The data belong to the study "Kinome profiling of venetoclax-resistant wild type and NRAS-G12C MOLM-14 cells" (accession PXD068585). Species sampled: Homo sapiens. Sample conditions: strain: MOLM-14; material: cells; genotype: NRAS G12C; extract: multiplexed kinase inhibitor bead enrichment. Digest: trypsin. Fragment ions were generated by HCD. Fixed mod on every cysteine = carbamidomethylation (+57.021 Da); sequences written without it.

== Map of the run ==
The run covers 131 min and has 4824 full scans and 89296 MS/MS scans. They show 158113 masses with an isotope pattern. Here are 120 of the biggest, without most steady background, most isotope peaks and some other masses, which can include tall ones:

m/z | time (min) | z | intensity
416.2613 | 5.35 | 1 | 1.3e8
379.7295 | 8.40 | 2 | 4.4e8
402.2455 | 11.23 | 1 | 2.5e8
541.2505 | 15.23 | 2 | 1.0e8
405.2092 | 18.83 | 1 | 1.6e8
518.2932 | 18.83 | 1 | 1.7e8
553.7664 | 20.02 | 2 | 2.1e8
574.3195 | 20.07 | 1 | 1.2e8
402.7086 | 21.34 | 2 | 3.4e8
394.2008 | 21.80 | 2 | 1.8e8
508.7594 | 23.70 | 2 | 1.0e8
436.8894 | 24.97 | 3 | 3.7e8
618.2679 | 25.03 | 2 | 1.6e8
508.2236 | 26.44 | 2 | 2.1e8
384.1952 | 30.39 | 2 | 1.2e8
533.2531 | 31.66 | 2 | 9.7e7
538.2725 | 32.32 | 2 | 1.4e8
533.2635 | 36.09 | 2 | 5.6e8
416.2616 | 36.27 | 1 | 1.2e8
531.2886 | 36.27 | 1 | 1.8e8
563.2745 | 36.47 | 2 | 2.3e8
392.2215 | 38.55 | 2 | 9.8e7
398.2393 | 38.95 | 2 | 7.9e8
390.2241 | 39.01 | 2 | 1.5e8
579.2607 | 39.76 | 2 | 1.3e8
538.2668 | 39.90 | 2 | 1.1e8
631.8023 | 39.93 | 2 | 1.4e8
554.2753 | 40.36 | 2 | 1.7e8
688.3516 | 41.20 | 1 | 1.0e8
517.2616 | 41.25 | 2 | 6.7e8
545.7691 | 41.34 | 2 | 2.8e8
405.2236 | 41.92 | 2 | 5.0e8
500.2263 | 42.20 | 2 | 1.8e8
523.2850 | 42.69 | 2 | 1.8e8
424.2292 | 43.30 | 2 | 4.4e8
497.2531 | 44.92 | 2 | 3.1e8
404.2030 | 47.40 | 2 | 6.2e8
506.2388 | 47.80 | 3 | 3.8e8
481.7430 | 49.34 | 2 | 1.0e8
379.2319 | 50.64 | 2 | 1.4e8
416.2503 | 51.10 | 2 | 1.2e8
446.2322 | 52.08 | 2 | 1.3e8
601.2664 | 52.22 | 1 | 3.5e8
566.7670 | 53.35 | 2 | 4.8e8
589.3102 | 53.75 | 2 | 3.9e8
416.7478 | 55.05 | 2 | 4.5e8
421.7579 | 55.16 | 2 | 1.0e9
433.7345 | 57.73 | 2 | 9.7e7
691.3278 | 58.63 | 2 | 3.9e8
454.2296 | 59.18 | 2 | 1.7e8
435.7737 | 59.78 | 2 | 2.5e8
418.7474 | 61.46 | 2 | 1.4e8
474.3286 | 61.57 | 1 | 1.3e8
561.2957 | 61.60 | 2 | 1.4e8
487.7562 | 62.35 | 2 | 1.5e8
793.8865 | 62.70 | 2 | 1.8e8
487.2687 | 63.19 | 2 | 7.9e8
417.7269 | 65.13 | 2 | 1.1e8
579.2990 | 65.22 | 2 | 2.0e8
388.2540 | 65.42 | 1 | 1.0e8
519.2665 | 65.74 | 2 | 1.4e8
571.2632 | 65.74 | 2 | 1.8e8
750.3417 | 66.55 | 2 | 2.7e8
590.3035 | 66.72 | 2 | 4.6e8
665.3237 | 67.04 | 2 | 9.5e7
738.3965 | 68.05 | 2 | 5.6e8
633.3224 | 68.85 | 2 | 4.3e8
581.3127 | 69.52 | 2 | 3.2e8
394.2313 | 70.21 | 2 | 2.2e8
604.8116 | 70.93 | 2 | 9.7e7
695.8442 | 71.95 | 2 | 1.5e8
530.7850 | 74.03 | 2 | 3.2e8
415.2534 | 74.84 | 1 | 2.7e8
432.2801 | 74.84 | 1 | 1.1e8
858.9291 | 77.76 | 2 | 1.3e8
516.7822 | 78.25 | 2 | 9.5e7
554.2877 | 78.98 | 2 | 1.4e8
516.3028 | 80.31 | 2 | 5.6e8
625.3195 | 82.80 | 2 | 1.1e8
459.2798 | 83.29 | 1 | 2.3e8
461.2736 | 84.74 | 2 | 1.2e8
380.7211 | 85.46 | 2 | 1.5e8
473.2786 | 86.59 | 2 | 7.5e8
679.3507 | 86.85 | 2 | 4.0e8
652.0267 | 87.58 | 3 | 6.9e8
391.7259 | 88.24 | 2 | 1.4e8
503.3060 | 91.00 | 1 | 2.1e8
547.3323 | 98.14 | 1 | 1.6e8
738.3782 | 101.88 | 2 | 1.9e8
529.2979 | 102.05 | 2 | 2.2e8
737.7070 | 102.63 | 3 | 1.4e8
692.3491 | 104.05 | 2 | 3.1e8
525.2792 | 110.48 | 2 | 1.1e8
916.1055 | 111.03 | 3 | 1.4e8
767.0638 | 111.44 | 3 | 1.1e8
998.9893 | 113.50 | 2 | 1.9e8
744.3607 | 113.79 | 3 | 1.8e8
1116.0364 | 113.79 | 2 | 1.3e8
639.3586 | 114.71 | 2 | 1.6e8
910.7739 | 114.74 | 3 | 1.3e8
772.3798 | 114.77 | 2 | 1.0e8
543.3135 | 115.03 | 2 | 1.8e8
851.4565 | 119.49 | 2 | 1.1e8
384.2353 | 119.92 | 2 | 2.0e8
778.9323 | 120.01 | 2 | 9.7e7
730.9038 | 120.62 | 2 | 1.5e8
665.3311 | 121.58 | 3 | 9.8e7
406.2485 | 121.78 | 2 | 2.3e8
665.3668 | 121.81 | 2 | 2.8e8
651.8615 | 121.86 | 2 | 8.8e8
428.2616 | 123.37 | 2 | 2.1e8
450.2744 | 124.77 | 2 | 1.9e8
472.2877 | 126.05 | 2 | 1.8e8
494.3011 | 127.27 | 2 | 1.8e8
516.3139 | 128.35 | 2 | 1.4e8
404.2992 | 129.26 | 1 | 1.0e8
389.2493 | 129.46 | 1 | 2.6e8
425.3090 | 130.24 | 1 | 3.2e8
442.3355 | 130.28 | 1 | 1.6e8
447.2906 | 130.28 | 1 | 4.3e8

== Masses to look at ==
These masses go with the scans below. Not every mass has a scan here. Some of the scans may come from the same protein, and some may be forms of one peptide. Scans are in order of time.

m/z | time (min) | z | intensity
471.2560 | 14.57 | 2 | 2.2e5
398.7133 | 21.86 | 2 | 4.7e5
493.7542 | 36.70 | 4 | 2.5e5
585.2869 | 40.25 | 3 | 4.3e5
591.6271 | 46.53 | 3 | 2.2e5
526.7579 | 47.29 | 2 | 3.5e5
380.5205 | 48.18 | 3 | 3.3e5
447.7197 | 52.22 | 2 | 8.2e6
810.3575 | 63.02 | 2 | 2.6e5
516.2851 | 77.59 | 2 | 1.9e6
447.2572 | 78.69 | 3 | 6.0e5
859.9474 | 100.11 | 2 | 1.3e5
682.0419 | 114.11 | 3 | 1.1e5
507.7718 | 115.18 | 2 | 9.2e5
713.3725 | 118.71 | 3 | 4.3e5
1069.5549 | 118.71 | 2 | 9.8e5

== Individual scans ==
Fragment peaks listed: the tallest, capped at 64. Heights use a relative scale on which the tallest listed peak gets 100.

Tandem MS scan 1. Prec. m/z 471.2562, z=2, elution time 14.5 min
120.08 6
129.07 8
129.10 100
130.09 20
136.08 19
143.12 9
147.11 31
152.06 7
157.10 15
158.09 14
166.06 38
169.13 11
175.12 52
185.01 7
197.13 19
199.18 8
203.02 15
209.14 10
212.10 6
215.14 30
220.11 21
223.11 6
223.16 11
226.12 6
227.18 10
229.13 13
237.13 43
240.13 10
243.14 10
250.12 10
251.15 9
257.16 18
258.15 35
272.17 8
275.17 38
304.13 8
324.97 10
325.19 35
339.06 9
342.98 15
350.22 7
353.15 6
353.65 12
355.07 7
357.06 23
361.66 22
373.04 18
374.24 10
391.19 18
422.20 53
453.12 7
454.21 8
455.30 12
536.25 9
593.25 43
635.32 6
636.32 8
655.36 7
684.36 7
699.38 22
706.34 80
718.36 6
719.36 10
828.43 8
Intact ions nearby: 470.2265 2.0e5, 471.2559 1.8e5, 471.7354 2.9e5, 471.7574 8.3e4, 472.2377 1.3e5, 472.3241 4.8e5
Suggested sequence: LETNTHVK
Reliability: outside chance
Protein: Tropomodulin-3 (TMOD3, Q9NYL9) (or a close relative), if the peptide is right
Ion assignments:
- y1-H2O, 129.10
- y1-NH3, 130.09
- y1, 147.11
- a2, 215.14
- b2, 243.14
- y6, 699.38
- y7, 828.43

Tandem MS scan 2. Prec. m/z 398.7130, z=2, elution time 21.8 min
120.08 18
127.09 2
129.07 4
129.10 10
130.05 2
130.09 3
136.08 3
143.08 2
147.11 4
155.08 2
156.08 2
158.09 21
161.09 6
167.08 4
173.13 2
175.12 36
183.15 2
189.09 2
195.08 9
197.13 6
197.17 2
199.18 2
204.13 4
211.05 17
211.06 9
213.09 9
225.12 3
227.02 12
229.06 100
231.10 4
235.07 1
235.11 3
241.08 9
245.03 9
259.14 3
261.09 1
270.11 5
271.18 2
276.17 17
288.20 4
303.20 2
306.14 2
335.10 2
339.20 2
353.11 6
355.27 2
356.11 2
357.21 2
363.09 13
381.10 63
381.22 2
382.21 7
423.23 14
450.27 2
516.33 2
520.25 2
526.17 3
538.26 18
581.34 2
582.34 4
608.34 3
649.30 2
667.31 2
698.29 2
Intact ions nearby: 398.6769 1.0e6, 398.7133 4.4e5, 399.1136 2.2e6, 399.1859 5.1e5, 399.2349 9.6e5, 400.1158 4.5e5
Suggested sequence: TSSAFVGK
Reliability: probable
Protein: 26S proteasome non-ATPase regulatory subunit 1 (PSMD1, Q99460)
Ion assignments:
- imm. F, 120.08
- y1-H2O, 129.10
- y1-NH3, 130.09
- y1, 147.11
- a2, 161.09
- b2, 189.09
- y2, 204.13
- y3, 303.20
- y4, 450.27
- y6, 608.34

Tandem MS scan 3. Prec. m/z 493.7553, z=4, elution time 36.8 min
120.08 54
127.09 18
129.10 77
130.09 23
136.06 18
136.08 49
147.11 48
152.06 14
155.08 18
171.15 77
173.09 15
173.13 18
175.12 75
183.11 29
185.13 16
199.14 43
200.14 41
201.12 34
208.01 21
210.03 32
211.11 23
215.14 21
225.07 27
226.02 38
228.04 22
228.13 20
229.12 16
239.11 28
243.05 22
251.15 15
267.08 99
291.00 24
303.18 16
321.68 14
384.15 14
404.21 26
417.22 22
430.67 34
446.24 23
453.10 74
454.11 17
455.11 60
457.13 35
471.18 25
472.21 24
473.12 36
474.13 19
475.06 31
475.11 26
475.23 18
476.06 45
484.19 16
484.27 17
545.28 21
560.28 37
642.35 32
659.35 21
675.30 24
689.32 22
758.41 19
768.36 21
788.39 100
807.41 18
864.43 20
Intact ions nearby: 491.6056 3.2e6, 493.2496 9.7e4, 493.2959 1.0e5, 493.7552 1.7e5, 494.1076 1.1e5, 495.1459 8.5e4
Suggested sequence: LHSTSQNINLGPSGNPHAK
Reliability: probable
Protein: Serine/threonine-protein kinase Sgk3 (SGK3, Q96BR1)
Ion assignments:
- y1-H2O, 129.10
- y1-NH3, 130.09
- y1, 147.11
- y2-H2O, 200.14
- y2-NH3, 201.12
- b2, 251.15
- y8^2, 404.21
- b7, 768.36
- y8, 807.41
- y9, 864.43

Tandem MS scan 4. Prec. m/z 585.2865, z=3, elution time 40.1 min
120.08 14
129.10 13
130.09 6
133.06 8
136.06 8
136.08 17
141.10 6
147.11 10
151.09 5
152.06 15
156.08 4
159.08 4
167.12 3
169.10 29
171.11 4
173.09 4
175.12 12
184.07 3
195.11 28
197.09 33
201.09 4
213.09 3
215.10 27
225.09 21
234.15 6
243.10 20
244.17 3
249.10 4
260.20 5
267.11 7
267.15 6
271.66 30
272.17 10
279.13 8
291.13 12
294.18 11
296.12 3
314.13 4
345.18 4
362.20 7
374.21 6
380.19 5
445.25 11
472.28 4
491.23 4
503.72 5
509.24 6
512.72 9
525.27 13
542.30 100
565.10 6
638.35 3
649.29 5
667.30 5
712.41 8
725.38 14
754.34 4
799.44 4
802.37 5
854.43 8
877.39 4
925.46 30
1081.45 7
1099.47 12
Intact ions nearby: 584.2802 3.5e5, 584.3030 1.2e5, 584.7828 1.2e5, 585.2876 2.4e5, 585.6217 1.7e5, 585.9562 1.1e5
Suggested sequence: EHLESASSNSGIPAAQR
Reliability: secure
Protein: Isoform 2 of C2 domain-containing protein 5 (C2CD5, Q86YS7-2) (or a close relative)
Ion assignments:
- y1, 175.12
- b2-H2O, 249.10
- b2, 267.11
- y5^2, 271.66
- y3, 374.21
- b3, 380.19
- y4, 445.25
- b4-H2O, 491.23
- b4, 509.24
- b10-H2O^2, 512.72
- y5, 542.30
- b6-H2O, 649.29
- b6, 667.30
- y7, 712.41
- b7, 754.34
- y8, 799.44
- b11-H2O, 1081.45
- b11, 1099.47

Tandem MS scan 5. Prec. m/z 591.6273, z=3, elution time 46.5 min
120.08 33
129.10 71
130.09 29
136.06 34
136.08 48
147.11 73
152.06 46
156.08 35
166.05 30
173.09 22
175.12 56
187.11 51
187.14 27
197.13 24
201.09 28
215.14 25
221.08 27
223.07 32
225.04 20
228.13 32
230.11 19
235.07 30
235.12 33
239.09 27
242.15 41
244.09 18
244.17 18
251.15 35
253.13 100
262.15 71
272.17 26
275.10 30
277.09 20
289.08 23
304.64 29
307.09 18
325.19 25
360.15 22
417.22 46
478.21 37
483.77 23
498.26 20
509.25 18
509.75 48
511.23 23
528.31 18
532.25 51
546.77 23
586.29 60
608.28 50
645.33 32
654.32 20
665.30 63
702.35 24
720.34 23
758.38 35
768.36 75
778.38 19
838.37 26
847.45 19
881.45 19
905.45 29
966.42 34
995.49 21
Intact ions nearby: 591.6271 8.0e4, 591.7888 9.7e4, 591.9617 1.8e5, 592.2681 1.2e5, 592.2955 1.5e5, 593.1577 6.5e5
Relative to scan 3, this peptide measures about 199.13 Da lighter. The peaks in common include that scan's b2 and b7. Moved by the same mass, divided by the ion's charge: that scan's y8 to 608.28 (y6 here), y8^2 to 304.64 (y6^2 here), y9 to 665.30 (y7 here).
Suggested sequence: LHSTSQNINLGPSGNPH
Reliability: secure
Protein: Serine/threonine-protein kinase Sgk3 (SGK3, Q96BR1)
Ion assignments:
- y1, 156.08
- y2-H2O, 235.12
- b2, 251.15
- y2, 253.13
- y6^2, 304.64
- y5, 511.23
- y6, 608.28
- b6, 654.32
- y7, 665.30
- b7, 768.36
- y8, 778.38
- b8, 881.45
- b9, 995.49

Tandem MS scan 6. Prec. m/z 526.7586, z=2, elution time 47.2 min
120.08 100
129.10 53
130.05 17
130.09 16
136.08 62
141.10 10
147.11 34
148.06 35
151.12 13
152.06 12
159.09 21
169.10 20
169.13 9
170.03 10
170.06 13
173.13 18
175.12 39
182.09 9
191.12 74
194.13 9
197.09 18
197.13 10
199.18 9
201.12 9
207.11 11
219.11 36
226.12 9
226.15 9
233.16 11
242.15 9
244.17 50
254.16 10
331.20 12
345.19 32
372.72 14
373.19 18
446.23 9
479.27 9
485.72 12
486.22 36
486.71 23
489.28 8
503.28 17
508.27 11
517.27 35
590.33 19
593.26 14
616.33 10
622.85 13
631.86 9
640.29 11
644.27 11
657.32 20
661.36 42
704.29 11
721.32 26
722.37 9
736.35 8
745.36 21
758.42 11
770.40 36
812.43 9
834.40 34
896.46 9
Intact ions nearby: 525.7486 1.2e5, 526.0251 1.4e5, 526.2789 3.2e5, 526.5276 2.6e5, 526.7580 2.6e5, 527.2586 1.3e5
Suggested sequence: AFLQM(+15.99)DSPK
Reliability: secure
Protein: Serine/threonine-protein kinase Sgk3 (SGK3, Q96BR1)
Ion assignments:
- imm. F, 120.08
- y1-H2O, 129.10
- y1-NH3, 130.09
- y1, 147.11
- a2, 191.12
- b2, 219.11
- y2-H2O, 226.15
- y2, 244.17
- y3, 331.20
- y4, 446.23
- y5, 593.26
- y6-CH4SO, 657.32
- y6-NH3, 704.29
- y6, 721.32
- y7-CH4SO, 770.40
- y7, 834.40

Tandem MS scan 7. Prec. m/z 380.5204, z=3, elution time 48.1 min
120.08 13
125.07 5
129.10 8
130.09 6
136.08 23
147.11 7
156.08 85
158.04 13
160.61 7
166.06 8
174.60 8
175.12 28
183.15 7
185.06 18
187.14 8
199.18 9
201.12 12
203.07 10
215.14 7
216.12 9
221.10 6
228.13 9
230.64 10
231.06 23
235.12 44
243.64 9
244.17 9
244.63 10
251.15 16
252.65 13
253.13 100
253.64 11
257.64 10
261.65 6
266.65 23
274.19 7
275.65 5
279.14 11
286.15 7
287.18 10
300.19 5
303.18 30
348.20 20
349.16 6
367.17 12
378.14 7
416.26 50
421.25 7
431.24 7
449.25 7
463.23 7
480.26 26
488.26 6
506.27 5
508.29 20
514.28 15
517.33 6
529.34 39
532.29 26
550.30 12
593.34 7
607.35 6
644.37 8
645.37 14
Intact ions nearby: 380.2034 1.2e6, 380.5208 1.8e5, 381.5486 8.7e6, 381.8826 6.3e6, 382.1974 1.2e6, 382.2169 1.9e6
Suggested sequence: YEFSSHITR
Reliability: uncertain
Protein: DNA-binding protein Ikaros (IKZF1, Q13422), if the peptide is right
Ion assignments:
- imm. F, 120.08
- imm. Y, 136.08
- y1, 175.12

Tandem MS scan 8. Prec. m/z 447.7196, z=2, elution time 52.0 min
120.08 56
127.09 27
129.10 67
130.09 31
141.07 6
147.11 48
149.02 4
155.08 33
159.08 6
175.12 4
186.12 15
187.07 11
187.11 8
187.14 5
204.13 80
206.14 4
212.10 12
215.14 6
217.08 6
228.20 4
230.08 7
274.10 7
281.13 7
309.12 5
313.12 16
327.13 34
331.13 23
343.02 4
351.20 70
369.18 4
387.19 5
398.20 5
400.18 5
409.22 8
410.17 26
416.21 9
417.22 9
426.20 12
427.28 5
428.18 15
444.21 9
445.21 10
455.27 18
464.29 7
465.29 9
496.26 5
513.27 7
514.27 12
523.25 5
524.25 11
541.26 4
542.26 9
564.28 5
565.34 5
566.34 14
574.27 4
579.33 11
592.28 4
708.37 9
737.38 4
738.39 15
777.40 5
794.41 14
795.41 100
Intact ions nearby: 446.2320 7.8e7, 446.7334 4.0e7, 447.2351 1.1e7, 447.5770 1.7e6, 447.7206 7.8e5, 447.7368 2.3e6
Suggested sequence: no peptide assigned

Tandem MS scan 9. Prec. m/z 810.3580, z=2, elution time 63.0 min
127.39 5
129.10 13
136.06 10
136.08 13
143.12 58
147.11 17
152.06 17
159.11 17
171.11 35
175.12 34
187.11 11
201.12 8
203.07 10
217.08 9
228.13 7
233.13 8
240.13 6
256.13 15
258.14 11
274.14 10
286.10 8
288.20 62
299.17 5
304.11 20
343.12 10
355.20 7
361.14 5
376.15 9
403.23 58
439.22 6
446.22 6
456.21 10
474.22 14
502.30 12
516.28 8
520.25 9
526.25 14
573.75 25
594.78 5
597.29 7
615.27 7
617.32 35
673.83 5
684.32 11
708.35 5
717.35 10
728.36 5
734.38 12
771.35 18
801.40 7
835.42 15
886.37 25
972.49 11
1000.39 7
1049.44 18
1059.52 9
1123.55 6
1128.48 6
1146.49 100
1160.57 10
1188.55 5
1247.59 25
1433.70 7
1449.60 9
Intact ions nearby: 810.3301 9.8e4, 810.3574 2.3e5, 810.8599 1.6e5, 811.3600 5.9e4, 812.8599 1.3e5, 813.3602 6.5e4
Suggested sequence: GLSDTPYDSSASYEK
Reliability: secure
Protein: DNA-binding protein Ikaros (IKZF1, Q13422)
Ion assignments:
- y1-H2O, 129.10
- imm. Y, 136.08
- a2, 143.12
- y1, 147.11
- b2, 171.11
- internal LS, 201.12
- internal SD, 203.07
- internal DT, 217.08
- b3-H2O, 240.13
- b3, 258.14
- internal SDT-H2O, 286.10
- internal SDT, 304.11
- internal DSSA, 361.14
- internal PYD, 376.15
- y3, 439.22
- a5, 446.22
- b5-H2O, 456.21
- b5, 474.22
- y4, 526.25
- y10^2, 573.75
- y5, 597.29
- y11-H2O^2, 615.27
- y6, 684.32
- y7, 771.35
- y8, 886.37
- y9, 1049.44
- y10-H2O, 1128.48
- y10, 1146.49
- y13, 1449.60

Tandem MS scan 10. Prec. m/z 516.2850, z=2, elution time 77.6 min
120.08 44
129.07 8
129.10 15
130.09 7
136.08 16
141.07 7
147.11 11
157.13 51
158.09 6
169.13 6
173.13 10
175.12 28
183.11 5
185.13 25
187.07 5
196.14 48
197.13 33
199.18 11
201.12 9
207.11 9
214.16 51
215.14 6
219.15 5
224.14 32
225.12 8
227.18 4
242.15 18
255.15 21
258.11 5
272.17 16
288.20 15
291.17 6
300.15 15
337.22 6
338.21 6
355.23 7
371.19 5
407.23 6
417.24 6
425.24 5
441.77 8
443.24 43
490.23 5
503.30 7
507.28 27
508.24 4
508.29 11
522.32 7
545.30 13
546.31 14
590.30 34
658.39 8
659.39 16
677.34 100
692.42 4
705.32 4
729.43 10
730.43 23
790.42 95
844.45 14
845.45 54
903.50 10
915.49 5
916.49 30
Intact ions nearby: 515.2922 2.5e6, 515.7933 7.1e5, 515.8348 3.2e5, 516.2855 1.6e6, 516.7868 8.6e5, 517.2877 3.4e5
Suggested sequence: QLLSFGNPR
Reliability: secure
Protein: Tyrosine-protein kinase Fyn (FYN, P06241)
Ion assignments:
- imm. F, 120.08
- y1-NH3, 158.09
- internal LS-CO, 173.13
- y1, 175.12
- internal LS-H2O, 183.11
- internal LL-CO, 199.18
- internal LS, 201.12
- a2, 214.16
- b2-H2O, 224.14
- b2-NH3, 225.12
- internal LL, 227.18
- b2, 242.15
- y2-NH3, 255.15
- y2, 272.17
- b3-H2O, 337.22
- b3-NH3, 338.21
- b3, 355.23
- b4-NH3, 425.24
- y4, 443.24
- precursor-H2O^2, 507.28
- y5, 590.30
- y6, 677.34
- y7, 790.42
- y8, 903.50
Further peaks fit a co-eluting peptide: LADALQELR [z=2] - b2 185.13, y2 288.20, b3 300.15, b4 371.19, y3 417.24, y4 545.30, y5 658.39, y6 729.43, y7 844.45, y8 915.49

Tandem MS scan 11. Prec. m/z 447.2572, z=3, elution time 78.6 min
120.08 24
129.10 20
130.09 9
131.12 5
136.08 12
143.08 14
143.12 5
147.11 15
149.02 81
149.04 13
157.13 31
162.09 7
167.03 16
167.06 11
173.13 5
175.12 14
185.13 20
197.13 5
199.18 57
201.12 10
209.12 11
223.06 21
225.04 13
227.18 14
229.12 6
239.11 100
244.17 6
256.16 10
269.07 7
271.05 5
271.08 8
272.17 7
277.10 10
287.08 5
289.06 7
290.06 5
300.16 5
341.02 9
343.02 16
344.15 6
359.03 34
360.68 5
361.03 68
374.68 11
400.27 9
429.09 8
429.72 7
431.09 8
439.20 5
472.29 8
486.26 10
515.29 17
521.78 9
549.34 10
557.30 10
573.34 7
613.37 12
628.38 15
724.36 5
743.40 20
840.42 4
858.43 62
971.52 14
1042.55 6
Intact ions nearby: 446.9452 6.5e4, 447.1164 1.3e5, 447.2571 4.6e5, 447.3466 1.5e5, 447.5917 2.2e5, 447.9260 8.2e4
Suggested sequence: LLAAIDDIDRPK
Reliability: secure
Protein: Syndetin (VPS50, Q96JG6)
Ion assignments:
- y1-H2O, 129.10
- y1-NH3, 130.09
- y1, 147.11
- a2, 199.18
- b2, 227.18
- y2, 244.17
- internal LAA, 256.16
- internal AID, 300.16
- internal IDD, 344.15
- y3, 400.27
- y7^2, 429.72
- y8^2, 486.26
- y4, 515.29
- y9^2, 521.78
- y10^2, 557.30
- y5, 628.38
- y6, 743.40
- y7-H2O, 840.42
- y7, 858.43
- y8, 971.52
- y9, 1042.55

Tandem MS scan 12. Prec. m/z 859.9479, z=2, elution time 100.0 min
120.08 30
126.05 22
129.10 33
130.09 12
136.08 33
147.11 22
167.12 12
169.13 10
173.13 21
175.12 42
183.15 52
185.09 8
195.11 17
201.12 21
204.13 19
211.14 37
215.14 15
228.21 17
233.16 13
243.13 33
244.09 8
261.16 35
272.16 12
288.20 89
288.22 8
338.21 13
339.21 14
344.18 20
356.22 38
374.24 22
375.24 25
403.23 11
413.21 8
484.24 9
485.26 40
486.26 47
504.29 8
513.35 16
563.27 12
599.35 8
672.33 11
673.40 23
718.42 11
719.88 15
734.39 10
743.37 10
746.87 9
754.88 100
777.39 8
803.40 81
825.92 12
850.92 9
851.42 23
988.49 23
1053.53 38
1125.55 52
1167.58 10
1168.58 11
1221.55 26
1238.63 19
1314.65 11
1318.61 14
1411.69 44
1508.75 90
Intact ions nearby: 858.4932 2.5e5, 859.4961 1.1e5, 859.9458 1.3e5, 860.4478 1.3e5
Suggested sequence: IPPPFNPNVAGPDDIR
Reliability: secure
Protein: Serine/threonine-protein kinase Sgk3 (SGK3, Q96BR1)
Ion assignments:
- imm. F, 120.08
- internal PP-CO, 167.12
- y1, 175.12
- a2, 183.15
- internal PP, 195.11
- b2, 211.14
- y2, 288.20
- y3, 403.23
- y8-NH3^2, 413.21
- y6, 672.33
- y7, 743.37
- y14^2, 754.88
- y15^2, 803.40
- y10, 1053.53
- y11, 1167.58
- y11 isotope, 1168.58
- y12, 1314.65
- y13, 1411.69
- y14, 1508.75

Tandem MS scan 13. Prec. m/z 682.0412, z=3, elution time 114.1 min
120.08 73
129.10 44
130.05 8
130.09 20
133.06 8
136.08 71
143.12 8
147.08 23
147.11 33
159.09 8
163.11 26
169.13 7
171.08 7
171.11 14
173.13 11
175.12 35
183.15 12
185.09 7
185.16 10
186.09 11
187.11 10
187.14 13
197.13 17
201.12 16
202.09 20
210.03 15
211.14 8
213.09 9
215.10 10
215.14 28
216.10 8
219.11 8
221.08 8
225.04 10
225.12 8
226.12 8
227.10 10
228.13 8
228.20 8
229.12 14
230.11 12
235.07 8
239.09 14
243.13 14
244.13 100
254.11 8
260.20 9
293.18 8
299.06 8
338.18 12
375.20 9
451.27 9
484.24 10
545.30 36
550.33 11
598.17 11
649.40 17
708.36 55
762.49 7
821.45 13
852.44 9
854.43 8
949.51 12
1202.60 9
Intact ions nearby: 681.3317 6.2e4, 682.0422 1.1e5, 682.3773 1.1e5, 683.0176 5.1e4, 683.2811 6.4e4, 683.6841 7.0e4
Suggested sequence: LSHLVVLTSGDTLYGLAER
Reliability: secure
Protein: Syndetin (VPS50, Q96JG6)
Ion assignments:
- imm. Y, 136.08
- a2, 173.13
- y1, 175.12
- b2, 201.12
- b3, 338.18
- y3, 375.20
- b4, 451.27
- y5, 545.30
- b5, 550.33
- b6, 649.40
- y6, 708.36
- b7, 762.49
- y7, 821.45

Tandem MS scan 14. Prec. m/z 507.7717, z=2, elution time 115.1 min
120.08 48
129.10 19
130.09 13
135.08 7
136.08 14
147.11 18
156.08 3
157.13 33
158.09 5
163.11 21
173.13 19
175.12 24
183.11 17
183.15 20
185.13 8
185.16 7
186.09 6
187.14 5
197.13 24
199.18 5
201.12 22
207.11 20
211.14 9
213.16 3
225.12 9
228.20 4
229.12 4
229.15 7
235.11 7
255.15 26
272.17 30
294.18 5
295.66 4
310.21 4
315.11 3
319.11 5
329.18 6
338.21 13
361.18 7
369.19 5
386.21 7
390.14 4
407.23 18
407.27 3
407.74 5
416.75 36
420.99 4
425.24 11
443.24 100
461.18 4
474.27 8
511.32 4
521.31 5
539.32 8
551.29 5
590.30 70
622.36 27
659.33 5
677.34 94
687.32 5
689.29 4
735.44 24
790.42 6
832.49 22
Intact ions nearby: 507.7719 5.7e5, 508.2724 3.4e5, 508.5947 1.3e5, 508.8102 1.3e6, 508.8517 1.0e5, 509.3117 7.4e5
Compared with scan 10, the neutral mass is about 17.03 Da lighter. Shared peaks include scan 10's y1, y2, y4, y5, y6 and y7. Moved by the same mass: that scan's b2 to 225.12, b3 to 338.21.
Suggested sequence: (-17.03)-QLLSFGNPR
Reliability: secure
Protein: Tyrosine-protein kinase Fyn (FYN, P06241)
Ion assignments:
- imm. F, 120.08
- y1-NH3, 158.09
- internal LS-CO, 173.13
- y1, 175.12
- internal LS-H2O, 183.11
- a2, 197.13
- internal LS, 201.12
- b2-H2O, 207.11
- b2, 225.12
- internal SF, 235.11
- y2-NH3, 255.15
- y2, 272.17
- y5^2, 295.66
- a3, 310.21
- b3, 338.21
- y3-NH3, 369.19
- y3, 386.21
- b4-H2O, 407.23
- b4, 425.24
- y4, 443.24
- y5, 590.30
- y6-H2O, 659.33
- y6, 677.34
- y7, 790.42

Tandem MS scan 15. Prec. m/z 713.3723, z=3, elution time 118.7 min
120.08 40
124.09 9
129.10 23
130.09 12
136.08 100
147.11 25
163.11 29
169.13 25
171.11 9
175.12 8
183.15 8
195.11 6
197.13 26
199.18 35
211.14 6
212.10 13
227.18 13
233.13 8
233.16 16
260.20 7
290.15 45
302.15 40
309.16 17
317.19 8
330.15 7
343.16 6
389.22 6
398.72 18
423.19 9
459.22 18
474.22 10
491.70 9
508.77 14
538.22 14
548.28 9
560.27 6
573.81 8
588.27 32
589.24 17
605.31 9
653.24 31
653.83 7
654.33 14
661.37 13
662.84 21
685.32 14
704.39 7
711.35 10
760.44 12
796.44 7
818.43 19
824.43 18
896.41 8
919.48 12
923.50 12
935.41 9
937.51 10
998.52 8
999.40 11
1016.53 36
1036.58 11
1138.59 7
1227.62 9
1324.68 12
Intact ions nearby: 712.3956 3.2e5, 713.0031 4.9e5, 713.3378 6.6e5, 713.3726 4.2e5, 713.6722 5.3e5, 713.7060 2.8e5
Suggested sequence: ILPVFDEPPNPTNVEESLK
Reliability: secure
Protein: Tropomodulin-3 (TMOD3, Q9NYL9)
Ion assignments:
- imm. F, 120.08
- y1-H2O, 129.10
- y1-NH3, 130.09
- y1, 147.11
- a2, 199.18
- b2, 227.18
- y2, 260.20
- internal PPN, 309.16
- internal NVE, 343.16
- internal PVFD, 459.22
- y9^2, 508.77
- internal PVFDE, 588.27
- y5, 605.31
- y12-H2O^2, 653.83
- y12-NH3^2, 654.33
- y12^2, 662.84
- internal PVFDEP, 685.32
- y6, 704.39
- y7, 818.43
- y8, 919.48
- y9-H2O, 998.52
- y9, 1016.53
- y11, 1227.62
- y12, 1324.68

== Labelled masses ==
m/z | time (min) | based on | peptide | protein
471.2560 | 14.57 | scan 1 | LETNTHVK (only a guess) | TMOD3 (or a close relative), if the peptide is right
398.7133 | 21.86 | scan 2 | TSSAFVGK | PSMD1
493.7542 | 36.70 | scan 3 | LHSTSQNINLGPSGNPHAK | SGK3
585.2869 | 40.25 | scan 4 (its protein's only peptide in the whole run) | EHLESASSNSGIPAAQR | C2CD5 (or a close relative) (rests on one peptide)
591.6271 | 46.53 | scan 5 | LHSTSQNINLGPSGNPH | SGK3
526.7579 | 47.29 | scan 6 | AFLQM(+15.99)DSPK | SGK3
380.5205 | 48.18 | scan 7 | YEFSSHITR (uncertain) | IKZF1, if the peptide is right
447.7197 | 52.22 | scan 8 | unassigned | -
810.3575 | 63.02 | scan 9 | GLSDTPYDSSASYEK | IKZF1
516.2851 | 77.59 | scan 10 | QLLSFGNPR | FYN
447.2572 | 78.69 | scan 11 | LLAAIDDIDRPK | VPS50
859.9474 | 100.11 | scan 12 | IPPPFNPNVAGPDDIR | SGK3
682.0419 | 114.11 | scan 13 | LSHLVVLTSGDTLYGLAER | VPS50
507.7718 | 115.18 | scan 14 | (-17.03)-QLLSFGNPR | FYN
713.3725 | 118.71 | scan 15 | ILPVFDEPPNPTNVEESLK | TMOD3
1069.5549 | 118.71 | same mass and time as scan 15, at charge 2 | ILPVFDEPPNPTNVEESLK | TMOD3

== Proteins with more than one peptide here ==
- Scans 3, 5, 6 and 12: 4 peptides of Serine/threonine-protein kinase Sgk3 (SGK3, Q96BR1). These scans cover residues 115-123, 140-158 and 432-447 of its 496 residues.
- Scans 11 and 13: 2 peptides of Syndetin (VPS50, Q96JG6). These scans cover residues 711-729 and 952-963 of its 964 residues.